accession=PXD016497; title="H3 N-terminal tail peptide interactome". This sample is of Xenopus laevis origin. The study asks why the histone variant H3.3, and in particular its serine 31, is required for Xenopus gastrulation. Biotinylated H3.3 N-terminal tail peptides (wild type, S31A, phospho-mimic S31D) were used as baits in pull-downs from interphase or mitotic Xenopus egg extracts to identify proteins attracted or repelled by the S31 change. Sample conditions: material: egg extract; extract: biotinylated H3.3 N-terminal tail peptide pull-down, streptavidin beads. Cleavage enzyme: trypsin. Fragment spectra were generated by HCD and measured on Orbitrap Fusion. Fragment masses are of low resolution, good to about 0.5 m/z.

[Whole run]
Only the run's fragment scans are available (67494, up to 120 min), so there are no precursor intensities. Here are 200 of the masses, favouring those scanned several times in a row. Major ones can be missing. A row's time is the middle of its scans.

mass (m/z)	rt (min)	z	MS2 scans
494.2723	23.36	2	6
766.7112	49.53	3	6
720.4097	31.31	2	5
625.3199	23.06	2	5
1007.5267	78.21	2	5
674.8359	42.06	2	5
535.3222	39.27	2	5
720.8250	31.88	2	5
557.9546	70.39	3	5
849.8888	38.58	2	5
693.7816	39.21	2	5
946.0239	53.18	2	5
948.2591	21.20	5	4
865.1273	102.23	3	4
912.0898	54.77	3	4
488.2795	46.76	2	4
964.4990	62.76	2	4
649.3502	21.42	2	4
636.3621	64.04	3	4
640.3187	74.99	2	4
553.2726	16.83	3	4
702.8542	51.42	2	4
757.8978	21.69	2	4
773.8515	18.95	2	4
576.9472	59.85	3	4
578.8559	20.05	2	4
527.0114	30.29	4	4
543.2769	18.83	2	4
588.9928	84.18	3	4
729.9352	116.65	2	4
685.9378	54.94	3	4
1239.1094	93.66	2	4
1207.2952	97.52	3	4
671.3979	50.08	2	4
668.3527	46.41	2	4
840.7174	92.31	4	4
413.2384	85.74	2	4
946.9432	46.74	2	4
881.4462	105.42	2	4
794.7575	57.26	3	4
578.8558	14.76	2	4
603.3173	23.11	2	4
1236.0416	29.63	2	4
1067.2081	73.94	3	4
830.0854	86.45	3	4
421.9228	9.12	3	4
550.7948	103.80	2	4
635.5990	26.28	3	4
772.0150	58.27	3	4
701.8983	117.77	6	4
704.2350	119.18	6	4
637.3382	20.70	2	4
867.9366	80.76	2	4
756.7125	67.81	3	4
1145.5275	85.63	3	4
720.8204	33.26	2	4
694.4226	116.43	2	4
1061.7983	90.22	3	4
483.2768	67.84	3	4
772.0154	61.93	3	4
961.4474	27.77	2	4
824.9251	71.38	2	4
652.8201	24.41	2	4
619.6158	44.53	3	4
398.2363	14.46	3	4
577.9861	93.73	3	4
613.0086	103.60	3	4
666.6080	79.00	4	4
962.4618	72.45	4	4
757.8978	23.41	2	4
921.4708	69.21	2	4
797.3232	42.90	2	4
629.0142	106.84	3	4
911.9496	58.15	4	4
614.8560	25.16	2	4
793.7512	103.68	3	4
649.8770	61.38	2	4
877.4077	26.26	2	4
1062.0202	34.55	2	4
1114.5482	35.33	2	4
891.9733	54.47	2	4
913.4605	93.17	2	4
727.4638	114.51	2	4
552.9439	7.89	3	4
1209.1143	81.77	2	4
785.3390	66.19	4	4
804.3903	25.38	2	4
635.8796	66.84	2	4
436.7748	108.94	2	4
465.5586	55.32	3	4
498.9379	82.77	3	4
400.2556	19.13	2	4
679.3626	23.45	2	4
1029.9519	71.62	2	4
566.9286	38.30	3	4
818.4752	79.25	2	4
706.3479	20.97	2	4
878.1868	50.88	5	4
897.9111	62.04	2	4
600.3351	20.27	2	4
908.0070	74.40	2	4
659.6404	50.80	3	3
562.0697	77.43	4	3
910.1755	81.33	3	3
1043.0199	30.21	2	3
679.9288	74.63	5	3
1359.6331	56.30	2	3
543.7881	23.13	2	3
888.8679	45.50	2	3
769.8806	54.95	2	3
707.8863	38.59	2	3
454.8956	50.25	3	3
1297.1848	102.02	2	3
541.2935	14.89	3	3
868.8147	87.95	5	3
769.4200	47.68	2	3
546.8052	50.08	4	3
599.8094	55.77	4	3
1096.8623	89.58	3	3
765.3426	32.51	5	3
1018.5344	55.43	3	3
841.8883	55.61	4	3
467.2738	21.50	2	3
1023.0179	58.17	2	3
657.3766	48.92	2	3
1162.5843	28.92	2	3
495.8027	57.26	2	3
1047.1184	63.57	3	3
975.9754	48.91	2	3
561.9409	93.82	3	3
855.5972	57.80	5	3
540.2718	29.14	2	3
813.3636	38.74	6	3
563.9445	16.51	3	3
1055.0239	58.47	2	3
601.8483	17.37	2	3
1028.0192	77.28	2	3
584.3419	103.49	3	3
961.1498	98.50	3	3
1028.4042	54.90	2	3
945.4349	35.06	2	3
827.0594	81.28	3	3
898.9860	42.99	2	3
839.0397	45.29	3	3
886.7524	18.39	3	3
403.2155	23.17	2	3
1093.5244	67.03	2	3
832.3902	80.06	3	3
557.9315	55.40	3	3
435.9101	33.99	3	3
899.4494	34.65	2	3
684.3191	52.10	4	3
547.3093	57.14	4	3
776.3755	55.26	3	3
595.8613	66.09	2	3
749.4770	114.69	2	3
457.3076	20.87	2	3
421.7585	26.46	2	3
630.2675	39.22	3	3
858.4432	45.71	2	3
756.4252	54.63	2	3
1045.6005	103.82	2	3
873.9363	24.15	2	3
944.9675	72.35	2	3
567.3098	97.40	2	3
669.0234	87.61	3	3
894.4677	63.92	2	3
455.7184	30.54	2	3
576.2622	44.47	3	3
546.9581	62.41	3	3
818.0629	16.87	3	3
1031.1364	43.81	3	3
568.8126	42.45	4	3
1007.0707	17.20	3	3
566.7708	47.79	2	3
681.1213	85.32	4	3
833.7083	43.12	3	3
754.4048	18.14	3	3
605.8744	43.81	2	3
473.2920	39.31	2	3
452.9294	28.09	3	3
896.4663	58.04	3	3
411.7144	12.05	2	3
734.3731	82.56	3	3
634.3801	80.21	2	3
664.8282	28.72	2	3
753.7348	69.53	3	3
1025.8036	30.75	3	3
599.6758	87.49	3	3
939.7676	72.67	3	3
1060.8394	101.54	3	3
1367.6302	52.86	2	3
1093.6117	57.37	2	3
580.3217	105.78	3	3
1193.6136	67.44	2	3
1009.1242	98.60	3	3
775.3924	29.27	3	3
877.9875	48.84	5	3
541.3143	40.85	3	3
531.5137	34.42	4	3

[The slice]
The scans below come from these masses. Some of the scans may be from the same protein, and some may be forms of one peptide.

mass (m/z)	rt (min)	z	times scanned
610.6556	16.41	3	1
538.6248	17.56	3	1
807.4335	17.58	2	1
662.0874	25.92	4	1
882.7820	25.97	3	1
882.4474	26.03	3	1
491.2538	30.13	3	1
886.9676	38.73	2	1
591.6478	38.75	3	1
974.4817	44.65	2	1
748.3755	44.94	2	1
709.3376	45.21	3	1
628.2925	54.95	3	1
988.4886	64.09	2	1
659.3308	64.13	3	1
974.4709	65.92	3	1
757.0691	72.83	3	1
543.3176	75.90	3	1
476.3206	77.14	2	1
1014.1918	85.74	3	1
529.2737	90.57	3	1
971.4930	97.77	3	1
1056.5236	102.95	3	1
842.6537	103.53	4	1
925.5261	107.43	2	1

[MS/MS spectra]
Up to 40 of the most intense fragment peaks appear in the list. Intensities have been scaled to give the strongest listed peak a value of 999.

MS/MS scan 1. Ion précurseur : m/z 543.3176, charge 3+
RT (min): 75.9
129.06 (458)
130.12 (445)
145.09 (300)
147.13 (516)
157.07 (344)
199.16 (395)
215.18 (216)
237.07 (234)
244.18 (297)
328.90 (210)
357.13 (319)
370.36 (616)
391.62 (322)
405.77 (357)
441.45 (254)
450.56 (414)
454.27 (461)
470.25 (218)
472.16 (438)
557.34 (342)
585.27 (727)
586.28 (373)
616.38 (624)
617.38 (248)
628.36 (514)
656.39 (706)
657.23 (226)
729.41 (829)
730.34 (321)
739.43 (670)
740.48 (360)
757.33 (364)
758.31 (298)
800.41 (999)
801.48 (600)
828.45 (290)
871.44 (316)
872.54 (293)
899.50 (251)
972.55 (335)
Sequence: RDVTLATAALNELLK
Match confidence: 0.99
Source protein: Tetratricopeptide repeat protein 37 (ttc37, Q6DFB8)
Peak labels: 129.06 is a1+ or y1-H2O+, 147.13 is y1+, 237.07 is b4++, 244.18 is a2+, 328.90 is b6++, 441.45 is b9-H2O++, 450.56 is b9++, 472.16 is b4+, 585.27 is b5+, 586.28 is b5+ iso1, 616.38 is y5+, 617.38 is y5+ iso1, 628.36 is b12++, 656.39 is b6+, 657.23 is b6+ iso1, 729.41 is y6+, 730.34 is y6+ iso1, 757.33 is b7+, 800.41 is y7+, 801.48 is y7+ iso1, 828.45 is b8+, 871.44 is y8+, 899.50 is b9+, 972.55 is y9+

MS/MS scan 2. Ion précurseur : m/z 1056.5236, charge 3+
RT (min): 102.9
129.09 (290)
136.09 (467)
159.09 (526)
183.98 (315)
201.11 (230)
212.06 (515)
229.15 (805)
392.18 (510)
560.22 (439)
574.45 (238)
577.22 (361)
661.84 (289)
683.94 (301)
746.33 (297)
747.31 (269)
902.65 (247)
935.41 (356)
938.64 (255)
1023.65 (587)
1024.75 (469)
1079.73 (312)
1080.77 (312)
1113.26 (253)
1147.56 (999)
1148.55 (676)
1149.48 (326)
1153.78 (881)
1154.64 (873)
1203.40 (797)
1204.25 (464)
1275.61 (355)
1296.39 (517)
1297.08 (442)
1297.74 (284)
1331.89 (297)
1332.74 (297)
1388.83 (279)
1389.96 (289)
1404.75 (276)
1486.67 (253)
Sequence: NNYNAWVFIGLAASELEQPDQAQAAYRK
Match confidence: 0.99
Source protein: Tetratricopeptide repeat protein 37 (ttc37, Q6DFB8)
Peak labels: 129.09 is y1-H2O+, 136.09 is Imm-Y, 159.09 is Imm-W, 201.11 is a2+, 212.06 is b2-NH3+, 229.15 is b2+, 392.18 is b3+, 560.22 is b5-NH3+, 574.45 is y10++, 577.22 is b5+, 746.33 is b6-NH3+, 902.65 is y16++, 935.41 is y8+, 938.64 is y17++, 1023.65 is y19++, 1147.56 is y10+, 1148.55 is y10+ iso1, 1153.78 is y21++, 1203.40 is y22++, 1275.61 is y11+, 1296.39 is y23++, 1331.89 is y24++, 1388.83 is y25++, 1404.75 is y12+

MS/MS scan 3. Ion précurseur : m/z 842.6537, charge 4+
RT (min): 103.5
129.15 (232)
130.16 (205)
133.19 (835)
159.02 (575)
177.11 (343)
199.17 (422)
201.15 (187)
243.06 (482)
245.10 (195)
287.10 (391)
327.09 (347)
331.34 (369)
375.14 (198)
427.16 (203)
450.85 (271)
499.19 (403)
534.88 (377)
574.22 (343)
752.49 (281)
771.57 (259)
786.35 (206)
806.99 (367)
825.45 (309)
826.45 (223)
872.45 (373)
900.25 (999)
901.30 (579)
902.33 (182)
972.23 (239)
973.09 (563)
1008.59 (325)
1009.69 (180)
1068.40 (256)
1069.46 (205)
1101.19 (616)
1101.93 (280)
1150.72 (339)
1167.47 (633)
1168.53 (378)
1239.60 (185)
Sequence: AAHFFPDNPAVWASLMAACEAENTASYLNKK
Match confidence: 0.90
Source protein: Tetratricopeptide repeat protein 37 (ttc37, Q6DFB8)
Peak labels: 129.15 is y1-H2O+ or y2-H2O++, 159.02 is Imm-W, 427.16 is b4+, 450.85 is b8++, 499.19 is b9++, 534.88 is b10++, 574.22 is b5+, 752.49 is y6+, 771.57 is y14++, 786.35 is b7+, 806.99 is y15++, 872.45 is y16++, 900.25 is b8+, 901.30 is b8+ iso1, 972.23 is y18++, 1068.40 is b10+, 1069.46 is b10+ iso1, 1101.19 is y20++ or b21++, 1150.72 is y21++, 1167.47 is y10+ or b11+

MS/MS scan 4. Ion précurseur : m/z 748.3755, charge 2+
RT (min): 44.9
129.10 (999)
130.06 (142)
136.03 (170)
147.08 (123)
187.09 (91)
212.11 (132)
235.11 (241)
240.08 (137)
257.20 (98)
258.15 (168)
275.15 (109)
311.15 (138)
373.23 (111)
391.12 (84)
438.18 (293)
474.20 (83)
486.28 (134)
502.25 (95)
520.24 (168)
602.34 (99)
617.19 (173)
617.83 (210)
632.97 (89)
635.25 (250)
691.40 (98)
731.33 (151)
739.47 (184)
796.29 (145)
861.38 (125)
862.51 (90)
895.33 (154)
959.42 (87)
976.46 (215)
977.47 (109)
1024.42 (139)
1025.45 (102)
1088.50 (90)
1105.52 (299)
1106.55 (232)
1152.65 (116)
Sequence: DFKEDLPNVYQK
Match confidence: 0.99
Source protein: Tetratricopeptide repeat protein 37 (ttc37, Q6DFB8)
Peak labels: 129.10 is y1-H2O+, 136.03 is Imm-Y, 147.08 is y1+, 235.11 is a2+, 257.20 is y2-H2O+, 258.15 is y2-NH3+, 275.15 is y2+, 373.23 is b3-H2O+, 391.12 is b3+, 438.18 is y3+, 502.25 is b4-H2O+, 520.24 is b4+, 617.19 is b5-H2O+, 635.25 is b5+, 731.33 is b6-NH3+ or y6-NH3+, 739.47 is p-H2O++, 861.38 is y7+, 959.42 is b8+, 976.46 is y8+, 977.47 is y8+ iso1, 1088.50 is y9-NH3+, 1105.52 is y9+, 1106.55 is y9+ iso1

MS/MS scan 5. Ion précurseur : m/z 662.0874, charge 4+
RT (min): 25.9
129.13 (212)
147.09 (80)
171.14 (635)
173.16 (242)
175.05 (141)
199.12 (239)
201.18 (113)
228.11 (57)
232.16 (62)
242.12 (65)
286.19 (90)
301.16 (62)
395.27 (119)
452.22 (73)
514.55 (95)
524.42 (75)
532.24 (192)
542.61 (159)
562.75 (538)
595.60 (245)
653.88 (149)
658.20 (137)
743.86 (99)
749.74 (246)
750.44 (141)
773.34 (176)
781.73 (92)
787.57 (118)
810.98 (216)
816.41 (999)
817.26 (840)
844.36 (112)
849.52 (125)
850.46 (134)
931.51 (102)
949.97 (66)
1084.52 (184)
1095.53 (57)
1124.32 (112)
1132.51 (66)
Sequence: VVSILQEREDKESSNSALQHYGR
Match confidence: 0.99
Source protein: Tetratricopeptide repeat protein 37 (ttc37, Q6DFB8)
Peak labels: 171.14 is a2+, 175.05 is y1+, 199.12 is b2+, 232.16 is y2+, 286.19 is b3+, 395.27 is y3+, 532.24 is y4+, 749.74 is y19+++, 773.34 is y6+, 787.57 is y20+++ or y14-H2O++, 816.41 is y21+++, 844.36 is y7+, 931.51 is y8+, 1124.32 is y19++, 1132.51 is y10+

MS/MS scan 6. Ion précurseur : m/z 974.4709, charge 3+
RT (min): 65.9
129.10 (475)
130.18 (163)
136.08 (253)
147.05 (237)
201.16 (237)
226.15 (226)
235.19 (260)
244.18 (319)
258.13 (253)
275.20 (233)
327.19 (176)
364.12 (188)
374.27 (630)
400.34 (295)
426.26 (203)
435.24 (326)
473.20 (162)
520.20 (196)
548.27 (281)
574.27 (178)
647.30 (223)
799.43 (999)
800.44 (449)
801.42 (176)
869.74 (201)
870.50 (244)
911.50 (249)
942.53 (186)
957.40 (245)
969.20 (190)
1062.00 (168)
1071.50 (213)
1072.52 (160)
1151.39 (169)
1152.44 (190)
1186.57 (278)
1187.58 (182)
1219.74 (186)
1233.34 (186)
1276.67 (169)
Sequence: YAEALVSCDQAINGATQDNSAPQTVVQK
Match confidence: 0.99
Source protein: a variant or close relative of Tetratricopeptide repeat protein 37 (ttc37, Q6DFB8)
Peak labels: 129.10 is y1-H2O+, 136.08 is Imm-Y, 147.05 is y1+, 235.19 is b2+, 258.13 is y2-NH3+, 275.20 is y2+, 364.12 is b3+, 374.27 is y3+, 400.34 is y7++, 435.24 is b4+, 473.20 is y4+, 548.27 is b5+, 574.27 is y5+, 647.30 is b6+, 799.43 is y7+, 800.44 is y7+ iso1, 870.50 is y8+, 957.40 is y9+, 1062.00 is b21++, 1071.50 is y10+, 1072.52 is y10+ iso1, 1151.39 is b11+, 1186.57 is y11+

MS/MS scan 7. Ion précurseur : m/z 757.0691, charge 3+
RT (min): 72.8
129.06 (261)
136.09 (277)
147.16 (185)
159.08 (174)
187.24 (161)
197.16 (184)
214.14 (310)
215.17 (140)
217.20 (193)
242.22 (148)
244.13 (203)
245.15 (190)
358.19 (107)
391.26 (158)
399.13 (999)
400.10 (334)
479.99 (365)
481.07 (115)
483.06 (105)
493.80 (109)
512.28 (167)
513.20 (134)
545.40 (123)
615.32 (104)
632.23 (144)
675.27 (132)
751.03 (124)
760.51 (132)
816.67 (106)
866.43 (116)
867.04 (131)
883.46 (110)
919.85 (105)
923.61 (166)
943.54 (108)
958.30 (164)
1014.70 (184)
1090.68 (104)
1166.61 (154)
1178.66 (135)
Sequence: QILGTYKEAVNEYQQILMK
Match confidence: 0.99
Source protein: Tetratricopeptide repeat protein 37 (ttc37, Q6DFB8)
Peak labels: 129.06 is y1-H2O+, 136.09 is Imm-Y, 147.16 is y1+, 214.14 is a2+, 242.22 is b2+, 391.26 is y3+, 493.80 is b9-H2O++, 615.32 is y5-NH3+, 760.51 is y6+, 883.46 is b15++, 923.61 is y7+, 958.30 is y16++, 1014.70 is y17++, 1166.61 is y9+

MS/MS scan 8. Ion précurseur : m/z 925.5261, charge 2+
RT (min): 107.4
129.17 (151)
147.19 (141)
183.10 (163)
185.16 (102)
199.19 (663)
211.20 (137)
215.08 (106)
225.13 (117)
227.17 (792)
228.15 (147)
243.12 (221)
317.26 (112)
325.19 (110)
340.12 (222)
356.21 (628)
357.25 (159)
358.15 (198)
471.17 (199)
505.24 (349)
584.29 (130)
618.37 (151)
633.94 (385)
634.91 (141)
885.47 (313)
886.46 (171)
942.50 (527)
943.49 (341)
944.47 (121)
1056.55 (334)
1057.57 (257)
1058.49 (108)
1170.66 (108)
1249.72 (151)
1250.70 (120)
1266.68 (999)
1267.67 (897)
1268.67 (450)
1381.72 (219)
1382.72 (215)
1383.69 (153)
Sequence: LLELDPLNGPGLIGMGIK
Match confidence: 0.99
Source protein: Tetratricopeptide repeat protein 37 (ttc37, Q6DFB8)
Peak labels: 147.19 is y1+, 199.19 is a2+, 227.17 is b2+, 243.12 is y2-NH3+, 317.26 is y3+, 356.21 is b3+, 357.25 is b3+ iso1, 505.24 is y5+, 584.29 is b5+, 618.37 is y6+, 633.94 is y13++, 885.47 is y9+, 886.46 is y9+ iso1, 942.50 is y10+, 943.49 is y10+ iso1, 1056.55 is y11+, 1057.57 is y11+ iso1, 1249.72 is y13-NH3+, 1250.70 is y13-NH3+ iso1, 1266.68 is y13+, 1267.67 is y13+ iso1, 1381.72 is y14+, 1382.72 is y14+ iso1

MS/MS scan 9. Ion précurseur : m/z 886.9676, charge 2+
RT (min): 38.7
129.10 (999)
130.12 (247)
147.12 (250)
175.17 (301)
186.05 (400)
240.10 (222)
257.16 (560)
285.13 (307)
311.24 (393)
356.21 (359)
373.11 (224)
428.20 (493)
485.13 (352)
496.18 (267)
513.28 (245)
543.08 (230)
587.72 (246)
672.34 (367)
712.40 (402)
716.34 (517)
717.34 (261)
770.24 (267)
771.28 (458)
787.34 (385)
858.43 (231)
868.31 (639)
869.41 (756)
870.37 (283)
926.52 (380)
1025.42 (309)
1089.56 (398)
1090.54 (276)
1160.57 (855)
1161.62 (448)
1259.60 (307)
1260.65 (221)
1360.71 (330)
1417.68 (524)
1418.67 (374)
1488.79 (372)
Sequence: GGAVAGTVAYTLNINHSK
Match confidence: 0.99
Source protein: Tetratricopeptide repeat protein 37 (ttc37, Q6DFB8)
Peak labels: 129.10 is y1-H2O+, 147.12 is y1+, 186.05 is b3+, 257.16 is a4+, 285.13 is b4+, 356.21 is b5+, 485.13 is y4+, 496.18 is b7-H2O+, 712.40 is y6+, 770.24 is b16++, 858.43 is y17++, 926.52 is y8+, 1089.56 is y9+, 1090.54 is y9+ iso1, 1160.57 is y10+, 1161.62 is y10+ iso1, 1259.60 is y11+, 1260.65 is y11+ iso1, 1360.71 is y12+, 1417.68 is y13+, 1418.67 is y13+ iso1, 1488.79 is y14+

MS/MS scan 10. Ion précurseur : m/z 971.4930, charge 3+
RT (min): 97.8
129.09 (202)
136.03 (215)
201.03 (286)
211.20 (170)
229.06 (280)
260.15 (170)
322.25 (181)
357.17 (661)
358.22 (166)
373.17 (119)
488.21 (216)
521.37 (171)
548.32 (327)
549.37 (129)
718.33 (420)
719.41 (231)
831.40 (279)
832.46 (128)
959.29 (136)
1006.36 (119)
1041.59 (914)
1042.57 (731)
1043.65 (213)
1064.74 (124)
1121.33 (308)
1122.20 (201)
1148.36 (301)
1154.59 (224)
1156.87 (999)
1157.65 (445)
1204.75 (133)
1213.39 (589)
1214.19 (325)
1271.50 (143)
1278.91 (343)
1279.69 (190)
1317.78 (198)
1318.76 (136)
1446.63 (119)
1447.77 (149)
Sequence: VEQMIANDNSLNHEYLPILGLPEFR
Match confidence: 0.99
Source protein: Aspartate aminotransferase (got1.S, Q7ZTK9)
Peak labels: 136.03 is Imm-Y, 201.03 is a2+, 229.06 is b2+, 322.25 is y2+, 357.17 is b3+, 358.22 is b3+ iso1, 488.21 is b4+, 521.37 is y9++, 548.32 is y4+, 549.37 is y4+ iso1, 718.33 is y6+, 719.41 is y6+ iso1, 831.40 is y7+, 832.46 is y7+ iso1, 1006.36 is y17++, 1041.59 is y9+, 1042.57 is y9+ iso1, 1121.33 is y19++, 1154.59 is y10+, 1156.87 is y20++, 1213.39 is y21++, 1278.91 is y22++, 1317.78 is y11+, 1318.76 is y11+ iso1

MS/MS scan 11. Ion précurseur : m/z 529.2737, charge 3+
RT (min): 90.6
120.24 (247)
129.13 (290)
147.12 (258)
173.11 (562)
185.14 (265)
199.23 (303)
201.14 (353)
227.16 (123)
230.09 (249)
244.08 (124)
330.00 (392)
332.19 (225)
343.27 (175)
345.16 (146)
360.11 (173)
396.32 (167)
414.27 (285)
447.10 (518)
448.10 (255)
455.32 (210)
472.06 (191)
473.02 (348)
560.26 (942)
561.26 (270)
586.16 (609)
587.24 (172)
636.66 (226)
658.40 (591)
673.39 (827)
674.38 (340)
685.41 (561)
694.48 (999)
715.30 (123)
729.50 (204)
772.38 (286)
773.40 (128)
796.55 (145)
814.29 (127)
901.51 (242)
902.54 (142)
Sequence: NDDQLVEVLLDNAK
Match confidence: 0.99
Source protein: Tetratricopeptide repeat protein 37 (ttc37, Q6DFB8)
Peak labels: 129.13 is y1-H2O+, 147.12 is y1+, 201.14 is y2-NH3+, 230.09 is b2+, 332.19 is y3+, 343.27 is b6++, 345.16 is b3+, 447.10 is y4+, 473.02 is b4+, 560.26 is y5+, 561.26 is y5+ iso1, 586.16 is b5+, 587.24 is b5+ iso1, 673.39 is y6+, 674.38 is y6+ iso1, 772.38 is y7+, 773.40 is y7+ iso1, 814.29 is b7+, 901.51 is y8+, 902.54 is y8+ iso1

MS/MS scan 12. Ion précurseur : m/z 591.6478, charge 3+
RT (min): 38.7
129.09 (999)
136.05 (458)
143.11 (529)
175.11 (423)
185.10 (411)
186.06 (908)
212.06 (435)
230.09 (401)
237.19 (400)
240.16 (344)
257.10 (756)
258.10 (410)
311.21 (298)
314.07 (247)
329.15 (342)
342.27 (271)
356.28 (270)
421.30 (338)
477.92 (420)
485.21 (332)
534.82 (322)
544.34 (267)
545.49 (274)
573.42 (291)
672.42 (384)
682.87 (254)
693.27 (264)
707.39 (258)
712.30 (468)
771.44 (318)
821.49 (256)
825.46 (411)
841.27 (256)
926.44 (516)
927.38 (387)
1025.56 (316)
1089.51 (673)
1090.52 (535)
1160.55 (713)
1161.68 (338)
The same neutral mass as scan 9, in a different charge state and at about the same time. Recurring here: that scan's b3+, b5+, y4+, y6+, y8+, y9+ and y10+.
Sequence: GGAVAGTVAYTLNINHSK
Match confidence: 0.90
Source protein: Tetratricopeptide repeat protein 37 (ttc37, Q6DFB8)
Peak labels: 129.09 is y1-H2O+, 136.05 is Imm-Y, 186.06 is b3+, 356.28 is b5+, 485.21 is y4+, 545.49 is y9++, 693.27 is b15-H2O++ or b15-NH3++, 712.30 is y6+, 825.46 is y7+, 926.44 is y8+, 927.38 is y8+ iso1, 1089.51 is y9+, 1090.52 is y9+ iso1, 1160.55 is y10+, 1161.68 is y10+ iso1

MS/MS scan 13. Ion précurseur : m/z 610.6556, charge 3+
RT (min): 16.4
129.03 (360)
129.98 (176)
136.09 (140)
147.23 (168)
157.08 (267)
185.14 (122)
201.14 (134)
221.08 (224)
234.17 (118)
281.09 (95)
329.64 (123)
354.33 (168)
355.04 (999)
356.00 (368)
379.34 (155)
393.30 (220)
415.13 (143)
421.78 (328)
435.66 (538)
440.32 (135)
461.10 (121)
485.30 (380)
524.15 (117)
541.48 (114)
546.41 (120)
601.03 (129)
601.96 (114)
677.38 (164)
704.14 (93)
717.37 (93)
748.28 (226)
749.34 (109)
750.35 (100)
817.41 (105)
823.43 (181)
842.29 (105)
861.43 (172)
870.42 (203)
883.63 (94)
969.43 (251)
Sequence: ALHDRNYVLASENLSK
Match confidence: 0.99
Source protein: Tetratricopeptide repeat protein 37 (ttc37, Q6DFB8)
Peak labels: 129.03 is y1-H2O+, 136.09 is Imm-Y, 147.23 is y1+, 157.08 is a2+, 185.14 is b2+, 234.17 is y2+, 354.33 is b6++, 435.66 is b7++, 485.30 is b8++, 677.38 is y6+, 748.28 is y7+, 749.34 is y7+ iso1, 823.43 is y14++, 861.43 is y8+, 870.42 is b7+, 969.43 is b8+

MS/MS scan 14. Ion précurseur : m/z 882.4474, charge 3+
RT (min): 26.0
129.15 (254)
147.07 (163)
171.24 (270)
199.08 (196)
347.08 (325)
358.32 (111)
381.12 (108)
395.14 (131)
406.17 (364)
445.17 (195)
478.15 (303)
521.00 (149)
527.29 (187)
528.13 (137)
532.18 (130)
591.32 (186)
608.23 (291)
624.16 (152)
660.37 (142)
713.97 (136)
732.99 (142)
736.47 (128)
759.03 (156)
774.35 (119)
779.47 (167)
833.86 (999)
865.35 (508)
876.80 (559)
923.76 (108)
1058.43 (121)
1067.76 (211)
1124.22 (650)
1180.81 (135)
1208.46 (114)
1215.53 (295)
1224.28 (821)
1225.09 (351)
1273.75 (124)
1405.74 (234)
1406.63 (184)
The same neutral mass as scan 5, at another charge and at about the same time. Recurring here: scan 5's b2+, y3+, y4+ and y19++.
Sequence: VVSILQEREDKESSNSALQHYGR
Match confidence: 0.90
Source protein: Tetratricopeptide repeat protein 37 (ttc37, Q6DFB8)
Peak labels: 171.24 is a2+, 199.08 is b2+, 381.12 is b4-H2O+, 395.14 is y3+, 532.18 is y4+, 660.37 is y5+, 713.97 is b12++, 876.80 is p-H2O+++, 1067.76 is y18++, 1124.22 is y19++, 1180.81 is y20++, 1224.28 is y21++, 1273.75 is y22++

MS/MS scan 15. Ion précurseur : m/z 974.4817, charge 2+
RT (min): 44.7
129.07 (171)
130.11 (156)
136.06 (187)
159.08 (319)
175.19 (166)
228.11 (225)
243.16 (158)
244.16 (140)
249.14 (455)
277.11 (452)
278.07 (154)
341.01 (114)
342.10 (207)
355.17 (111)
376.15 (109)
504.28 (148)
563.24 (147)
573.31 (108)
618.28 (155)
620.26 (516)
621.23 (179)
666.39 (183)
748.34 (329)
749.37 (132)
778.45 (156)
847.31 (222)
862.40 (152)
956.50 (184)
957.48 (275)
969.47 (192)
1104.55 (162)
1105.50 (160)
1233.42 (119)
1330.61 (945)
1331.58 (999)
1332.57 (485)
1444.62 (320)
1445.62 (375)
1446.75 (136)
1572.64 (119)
Sequence: YIVQNPEQEVQGPYQR
Match confidence: 0.99
Source protein: Protein POF1B isoform X1 (pof1b.L, A0A8J1LI08)
Peak labels: 175.19 is y1+, 249.14 is a2+, 277.11 is b2+, 376.15 is b3+, 504.28 is b4+, 563.24 is y4+, 618.28 is b5+, 620.26 is y5+, 621.23 is y5+ iso1, 748.34 is y6+, 749.37 is y6+ iso1, 847.31 is y7+, 1104.55 is y9+, 1233.42 is y10+, 1330.61 is y11+, 1444.62 is y12+, 1572.64 is y13+

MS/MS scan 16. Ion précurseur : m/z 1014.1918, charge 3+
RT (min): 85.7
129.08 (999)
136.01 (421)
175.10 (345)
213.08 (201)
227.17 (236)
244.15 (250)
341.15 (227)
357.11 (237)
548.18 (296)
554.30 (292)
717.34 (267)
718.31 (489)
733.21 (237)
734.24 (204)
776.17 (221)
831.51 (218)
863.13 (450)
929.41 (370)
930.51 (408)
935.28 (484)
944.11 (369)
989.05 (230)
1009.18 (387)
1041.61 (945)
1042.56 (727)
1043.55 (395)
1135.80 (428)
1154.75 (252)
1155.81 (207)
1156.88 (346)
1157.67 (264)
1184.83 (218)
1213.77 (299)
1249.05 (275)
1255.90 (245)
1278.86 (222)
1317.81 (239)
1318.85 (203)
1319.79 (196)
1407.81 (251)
Relative to scan 10, this peptide measures about 128.10 Da heavier. Recurring here: scan 10's y4+, y6+, y7+, y9+, y10+, y11+, y20++ and y22++. Moved by the same mass: scan 10's b2+ to 357.11 (b3+ here).
Sequence: KVEQMIANDNSLNHEYLPILGLPEFR
Match confidence: 0.90
Source protein: Aspartate aminotransferase (got1.S, Q7ZTK9)
Peak labels: 136.01 is Imm-Y, 175.10 is y1+, 357.11 is b3+, 548.18 is y4+, 718.31 is y6+, 831.51 is y7+, 944.11 is b16++, 1041.61 is y9+, 1042.56 is y9+ iso1, 1154.75 is y10+, 1155.81 is y10+ iso1, 1156.88 is y20++, 1278.86 is y22++, 1317.81 is y11+, 1318.85 is y11+ iso1

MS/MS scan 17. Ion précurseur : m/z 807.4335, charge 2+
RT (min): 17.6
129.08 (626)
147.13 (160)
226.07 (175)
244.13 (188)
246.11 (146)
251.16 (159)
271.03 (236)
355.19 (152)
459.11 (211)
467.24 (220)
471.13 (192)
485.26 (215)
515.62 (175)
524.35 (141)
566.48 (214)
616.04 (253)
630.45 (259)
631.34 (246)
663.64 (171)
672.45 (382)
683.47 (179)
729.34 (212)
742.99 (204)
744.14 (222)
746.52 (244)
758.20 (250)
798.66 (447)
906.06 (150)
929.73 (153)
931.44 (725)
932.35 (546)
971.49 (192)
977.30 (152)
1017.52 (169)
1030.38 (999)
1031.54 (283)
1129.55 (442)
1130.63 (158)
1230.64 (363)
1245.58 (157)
Sequence: VGNLTVVGKDGDNVAR
Match confidence: 0.99
Source protein: Aspartate aminotransferase (got1.S, Q7ZTK9)
Peak labels: 129.08 is a2+, 246.11 is y2+, 271.03 is b3+, 459.11 is y4+, 467.24 is b5-H2O+, 485.26 is b5+, 616.04 is y12++, 631.34 is y6+, 672.45 is y13++, 683.47 is b7+, 729.34 is y7-NH3+ or y14++, 746.52 is y7+, 758.20 is y15++, 798.66 is p-H2O++, 931.44 is y9+, 932.35 is y9+ iso1, 1030.38 is y10+, 1031.54 is y10+ iso1, 1129.55 is y11+, 1130.63 is y11+ iso1, 1230.64 is y12+

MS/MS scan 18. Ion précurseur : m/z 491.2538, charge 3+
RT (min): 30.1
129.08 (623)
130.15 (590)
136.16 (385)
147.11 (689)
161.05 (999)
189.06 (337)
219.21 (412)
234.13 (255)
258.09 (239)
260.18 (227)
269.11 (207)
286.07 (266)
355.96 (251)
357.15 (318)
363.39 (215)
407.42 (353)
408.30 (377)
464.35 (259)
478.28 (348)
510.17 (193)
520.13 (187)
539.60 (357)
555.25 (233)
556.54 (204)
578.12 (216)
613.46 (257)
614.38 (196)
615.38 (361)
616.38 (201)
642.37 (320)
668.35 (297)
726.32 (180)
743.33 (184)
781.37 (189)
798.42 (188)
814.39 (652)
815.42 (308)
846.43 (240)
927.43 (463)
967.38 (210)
Sequence: GMGNNALAQHAFIK
Match confidence: 0.99
Source protein: Tetratricopeptide repeat protein 37 (ttc37, Q6DFB8)
Peak labels: 129.08 is y1-H2O+, 147.11 is y1+, 161.05 is a2+, 189.06 is b2+, 260.18 is y2+, 407.42 is y3+ or y7++, 464.35 is y8++, 478.28 is y4+, 615.38 is y5+, 642.37 is y12++, 726.32 is y6-NH3+, 743.33 is y6+, 814.39 is y7+, 815.42 is y7+ iso1, 927.43 is y8+

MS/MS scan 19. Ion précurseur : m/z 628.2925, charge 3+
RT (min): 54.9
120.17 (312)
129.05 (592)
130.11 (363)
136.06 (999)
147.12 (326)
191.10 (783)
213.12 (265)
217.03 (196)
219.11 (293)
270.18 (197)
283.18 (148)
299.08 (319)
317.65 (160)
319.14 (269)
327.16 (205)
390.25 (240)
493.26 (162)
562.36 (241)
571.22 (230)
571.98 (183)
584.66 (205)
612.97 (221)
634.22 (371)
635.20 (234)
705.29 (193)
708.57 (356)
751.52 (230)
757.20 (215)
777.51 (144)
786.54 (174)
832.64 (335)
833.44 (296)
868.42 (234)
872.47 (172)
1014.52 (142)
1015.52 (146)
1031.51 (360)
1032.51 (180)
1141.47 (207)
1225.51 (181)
Sequence: AFYYLGHYYSEVAGDK
Match confidence: 0.99
Source protein: Tetratricopeptide repeat protein 37 (ttc37, Q6DFB8)
Peak labels: 120.17 is Imm-F, 129.05 is y1-H2O+, 136.06 is Imm-Y, 147.12 is y1+, 191.10 is a2+, 219.11 is b2+, 319.14 is y3+, 390.25 is y4+, 584.66 is y10++, 705.29 is y7+, 751.52 is y13++, 832.64 is y14++, 868.42 is y8+, 1015.52 is b8+, 1031.51 is y9+, 1032.51 is y9+ iso1, 1225.51 is y11+

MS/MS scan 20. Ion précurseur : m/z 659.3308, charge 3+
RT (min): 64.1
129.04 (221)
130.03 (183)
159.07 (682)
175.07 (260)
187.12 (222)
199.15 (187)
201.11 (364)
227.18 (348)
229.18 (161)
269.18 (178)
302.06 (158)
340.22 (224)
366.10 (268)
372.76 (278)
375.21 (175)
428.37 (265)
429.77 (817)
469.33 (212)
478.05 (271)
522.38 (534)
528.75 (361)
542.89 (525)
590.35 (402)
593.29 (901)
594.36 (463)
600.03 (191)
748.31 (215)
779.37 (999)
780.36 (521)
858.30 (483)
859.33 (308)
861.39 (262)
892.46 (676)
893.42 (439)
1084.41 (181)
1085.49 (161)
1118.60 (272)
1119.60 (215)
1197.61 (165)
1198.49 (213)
Sequence: DIHSHPGNPELWAFLSR
Match confidence: 0.99
Source protein: Tetratricopeptide repeat protein 37 (ttc37, Q6DFB8)
Peak labels: 159.07 is Imm-W, 175.07 is y1+, 201.11 is a2+, 227.18 is b4++, 229.18 is b2+, 366.10 is b3+, 372.76 is b7++, 375.21 is y3+, 429.77 is b8++, 469.33 is b9-H2O++, 478.05 is b9++, 522.38 is y4+, 542.89 is b10++, 590.35 is b5+ or b11-H2O++, 593.29 is y5+, 594.36 is y5+ iso1, 779.37 is y6+, 780.36 is y6+ iso1, 858.30 is b8+, 859.33 is b8+ iso1, 892.46 is y7+, 893.42 is y7+ iso1, 1084.41 is b10+, 1118.60 is y9+, 1119.60 is y9+ iso1, 1197.61 is b11+

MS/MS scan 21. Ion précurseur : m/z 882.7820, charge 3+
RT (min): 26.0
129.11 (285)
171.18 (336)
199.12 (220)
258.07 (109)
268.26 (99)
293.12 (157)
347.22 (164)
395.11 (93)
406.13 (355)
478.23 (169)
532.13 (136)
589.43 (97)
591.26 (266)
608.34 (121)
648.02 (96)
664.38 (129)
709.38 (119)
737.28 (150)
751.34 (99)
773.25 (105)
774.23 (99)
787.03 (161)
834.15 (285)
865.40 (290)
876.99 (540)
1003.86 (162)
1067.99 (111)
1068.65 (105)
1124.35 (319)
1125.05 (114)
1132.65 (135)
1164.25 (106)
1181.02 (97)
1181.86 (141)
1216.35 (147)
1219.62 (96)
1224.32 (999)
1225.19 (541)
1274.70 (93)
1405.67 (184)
Sequence: VVSILQEREDKESSNSALQHYGR as its M+1 isotope
Match confidence: 0.90
Source protein: Tetratricopeptide repeat protein 37 (ttc37, Q6DFB8)
Peak labels: 171.18 is a2+, 199.12 is b2+, 258.07 is a3+, 268.26 is b3-H2O+, 395.11 is y3+, 532.13 is y4+, 751.34 is b7-H2O+ or b20+++, 773.25 is y6+, 1003.86 is y17++, 1067.99 is y18++, 1124.35 is y19++, 1132.65 is y10+, 1181.02 is y20++, 1219.62 is y11+, 1224.32 is y21++

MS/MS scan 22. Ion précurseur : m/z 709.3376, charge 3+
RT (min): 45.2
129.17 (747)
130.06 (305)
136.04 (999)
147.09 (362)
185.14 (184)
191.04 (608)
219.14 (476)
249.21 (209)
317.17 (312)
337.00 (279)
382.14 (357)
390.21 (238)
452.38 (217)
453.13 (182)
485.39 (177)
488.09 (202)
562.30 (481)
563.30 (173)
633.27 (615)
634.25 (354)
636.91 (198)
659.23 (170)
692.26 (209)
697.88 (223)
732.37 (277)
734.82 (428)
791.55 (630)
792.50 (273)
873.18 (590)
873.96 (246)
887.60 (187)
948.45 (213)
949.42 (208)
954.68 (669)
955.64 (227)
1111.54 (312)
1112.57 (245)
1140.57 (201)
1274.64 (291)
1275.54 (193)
Compared with scan 19, this peptide measures about 243.14 Da heavier. Recurring here: scan 19's b2+. Moved by the same mass: scan 19's y1+ to 390.21 (y3+ here), y3+ to 562.30 (y5+ here), y4+ to 633.27 (y6+ here), y7+ to 948.45 (y9+ here), y8+ to 1111.54 (y10+ here).
Sequence: AFYYLGHYYSEVAGDKSR
Match confidence: 0.99
Source protein: Tetratricopeptide repeat protein 37 (ttc37, Q6DFB8)
Peak labels: 136.04 is Imm-Y, 191.04 is a2+, 219.14 is b2+, 317.17 is y6++ or y9+++, 382.14 is b3+, 390.21 is y3+, 562.30 is y5+, 563.30 is y5+ iso1, 633.27 is y6+, 636.91 is y16+++, 697.88 is b11++, 732.37 is y7+, 734.82 is y13++, 791.55 is y14++, 873.18 is y15++, 948.45 is y9+, 954.68 is y16++, 1111.54 is y10+, 1112.57 is y10+ iso1, 1274.64 is y11+, 1275.54 is y11+ iso1

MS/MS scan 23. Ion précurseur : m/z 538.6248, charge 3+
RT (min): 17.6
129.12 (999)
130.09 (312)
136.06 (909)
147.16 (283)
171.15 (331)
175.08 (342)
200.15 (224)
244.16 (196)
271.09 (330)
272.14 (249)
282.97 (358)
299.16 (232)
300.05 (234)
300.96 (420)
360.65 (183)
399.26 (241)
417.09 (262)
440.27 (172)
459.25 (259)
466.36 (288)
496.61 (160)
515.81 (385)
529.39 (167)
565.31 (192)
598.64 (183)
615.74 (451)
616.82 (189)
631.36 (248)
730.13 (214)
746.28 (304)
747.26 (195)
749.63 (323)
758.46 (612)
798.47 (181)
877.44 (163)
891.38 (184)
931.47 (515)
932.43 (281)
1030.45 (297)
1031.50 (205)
Same neutral mass as scan 17, at another charge and at about the same time. Recurring here: scan 17's b3+, y4+, y6+, y7+, y9+, y10+ and y12++.
Sequence: VGNLTVVGKDGDNVAR
Match confidence: 0.99
Source protein: Aspartate aminotransferase (got1.S, Q7ZTK9)
Peak labels: 129.12 is a2+, 136.06 is b3++, 175.08 is y1+, 271.09 is b3+, 459.25 is y4+, 466.36 is y9++, 515.81 is y10++, 565.31 is y11++, 615.74 is y12++, 631.36 is y6+, 746.28 is y7+, 931.47 is y9+, 932.43 is y9+ iso1, 1030.45 is y10+, 1031.50 is y10+ iso1

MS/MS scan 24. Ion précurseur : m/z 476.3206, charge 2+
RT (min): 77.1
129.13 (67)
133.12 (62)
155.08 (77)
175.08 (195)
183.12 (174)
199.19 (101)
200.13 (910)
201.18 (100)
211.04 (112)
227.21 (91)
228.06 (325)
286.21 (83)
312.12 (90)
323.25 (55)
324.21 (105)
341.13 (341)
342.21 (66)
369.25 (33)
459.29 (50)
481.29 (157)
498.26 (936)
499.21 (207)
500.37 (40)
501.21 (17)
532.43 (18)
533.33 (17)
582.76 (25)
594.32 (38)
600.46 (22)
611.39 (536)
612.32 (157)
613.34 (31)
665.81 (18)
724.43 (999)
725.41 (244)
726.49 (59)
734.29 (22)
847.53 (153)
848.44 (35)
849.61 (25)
Sequence: NLLIPLIR
Match confidence: 0.99
Source protein: Uncharacterized protein At2g34460, chloroplastic (LOC108711489, A0A1L8HVM9)
Peak labels: 175.08 is y1+, 200.13 is a2+, 211.04 is b2-NH3+, 228.06 is b2+, 323.25 is b3-H2O+, 324.21 is b3-NH3+, 341.13 is b3+, 481.29 is y4-NH3+, 498.26 is y4+, 499.21 is y4+ iso1, 533.33 is b5-H2O+, 594.32 is y5-NH3+, 611.39 is y5+, 612.32 is y5+ iso1, 724.43 is y6+, 725.41 is y6+ iso1

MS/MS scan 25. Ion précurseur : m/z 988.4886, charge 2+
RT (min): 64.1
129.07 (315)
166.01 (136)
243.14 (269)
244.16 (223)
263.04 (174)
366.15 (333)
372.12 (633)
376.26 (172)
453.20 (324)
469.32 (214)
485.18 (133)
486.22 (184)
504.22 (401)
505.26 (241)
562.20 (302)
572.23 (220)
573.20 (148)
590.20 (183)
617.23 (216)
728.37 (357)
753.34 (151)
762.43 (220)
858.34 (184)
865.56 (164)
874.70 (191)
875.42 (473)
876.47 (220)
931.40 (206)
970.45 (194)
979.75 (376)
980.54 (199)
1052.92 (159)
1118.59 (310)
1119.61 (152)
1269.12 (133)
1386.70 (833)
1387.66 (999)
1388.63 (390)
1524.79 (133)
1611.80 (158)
Same neutral mass as scan 20, in a different charge state and at about the same time. Recurring here: that scan's b3+, b8+ and y9+.
Sequence: DIHSHPGNPELWAFLSR
Match confidence: 0.90
Source protein: Tetratricopeptide repeat protein 37 (ttc37, Q6DFB8)
Peak labels: 366.15 is b3+, 453.20 is b4+, 562.20 is a5+, 572.23 is b5-H2O+, 590.20 is b5+, 617.23 is y10++, 753.34 is y13-H2O++, 762.43 is y6-NH3+ or y13++, 858.34 is b8+, 865.56 is y15-H2O++, 874.70 is y15++, 875.42 is y7-NH3+, 876.47 is y7-NH3+ iso1, 931.40 is y16++, 979.75 is p-H2O++, 1118.59 is y9+, 1119.61 is y9+ iso1, 1386.70 is y12+

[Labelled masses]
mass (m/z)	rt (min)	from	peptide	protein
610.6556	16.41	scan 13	ALHDRNYVLASENLSK	ttc37
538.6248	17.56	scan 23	VGNLTVVGKDGDNVAR	got1.S
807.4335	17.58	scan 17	VGNLTVVGKDGDNVAR	got1.S
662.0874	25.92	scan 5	VVSILQEREDKESSNSALQHYGR	ttc37
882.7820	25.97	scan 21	VVSILQEREDKESSNSALQHYGR as its M+1 isotope	ttc37
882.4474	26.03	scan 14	VVSILQEREDKESSNSALQHYGR	ttc37
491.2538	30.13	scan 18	GMGNNALAQHAFIK	ttc37
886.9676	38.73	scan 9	GGAVAGTVAYTLNINHSK	ttc37
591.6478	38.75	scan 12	GGAVAGTVAYTLNINHSK	ttc37
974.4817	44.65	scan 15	YIVQNPEQEVQGPYQR	pof1b.L
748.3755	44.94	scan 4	DFKEDLPNVYQK	ttc37
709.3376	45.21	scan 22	AFYYLGHYYSEVAGDKSR	ttc37
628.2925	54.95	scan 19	AFYYLGHYYSEVAGDK	ttc37
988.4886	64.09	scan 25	DIHSHPGNPELWAFLSR	ttc37
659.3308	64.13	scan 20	DIHSHPGNPELWAFLSR	ttc37
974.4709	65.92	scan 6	YAEALVSCDQAINGATQDNSAPQTVVQK	a variant or close relative of ttc37
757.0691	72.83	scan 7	QILGTYKEAVNEYQQILMK	ttc37
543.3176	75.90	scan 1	RDVTLATAALNELLK	ttc37
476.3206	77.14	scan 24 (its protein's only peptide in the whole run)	NLLIPLIR	Uncharacterized protein At2g34460, chloroplastic (A0A1L8HVM9) (rests on one peptide)
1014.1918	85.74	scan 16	KVEQMIANDNSLNHEYLPILGLPEFR	got1.S
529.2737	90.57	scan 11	NDDQLVEVLLDNAK	ttc37
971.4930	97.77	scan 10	VEQMIANDNSLNHEYLPILGLPEFR	got1.S
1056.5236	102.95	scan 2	NNYNAWVFIGLAASELEQPDQAQAAYRK	ttc37
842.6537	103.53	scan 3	AAHFFPDNPAVWASLMAACEAENTASYLNKK	ttc37
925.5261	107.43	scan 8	LLELDPLNGPGLIGMGIK	ttc37

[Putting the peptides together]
- Scans 1, 2, 3, 4, 5, 6, 7, 8, 9, 11, 12, 13, 14, 18, 19, 20, 21, 22 and 25: 15 peptides of Tetratricopeptide repeat protein 37 (ttc37, Q6DFB8) or of its close relatives.
- Scans 10, 16, 17 and 23: 3 peptides of Aspartate aminotransferase (got1.S, Q7ZTK9). These scans cover residues 54-79 and 266-281 of its 411 residues.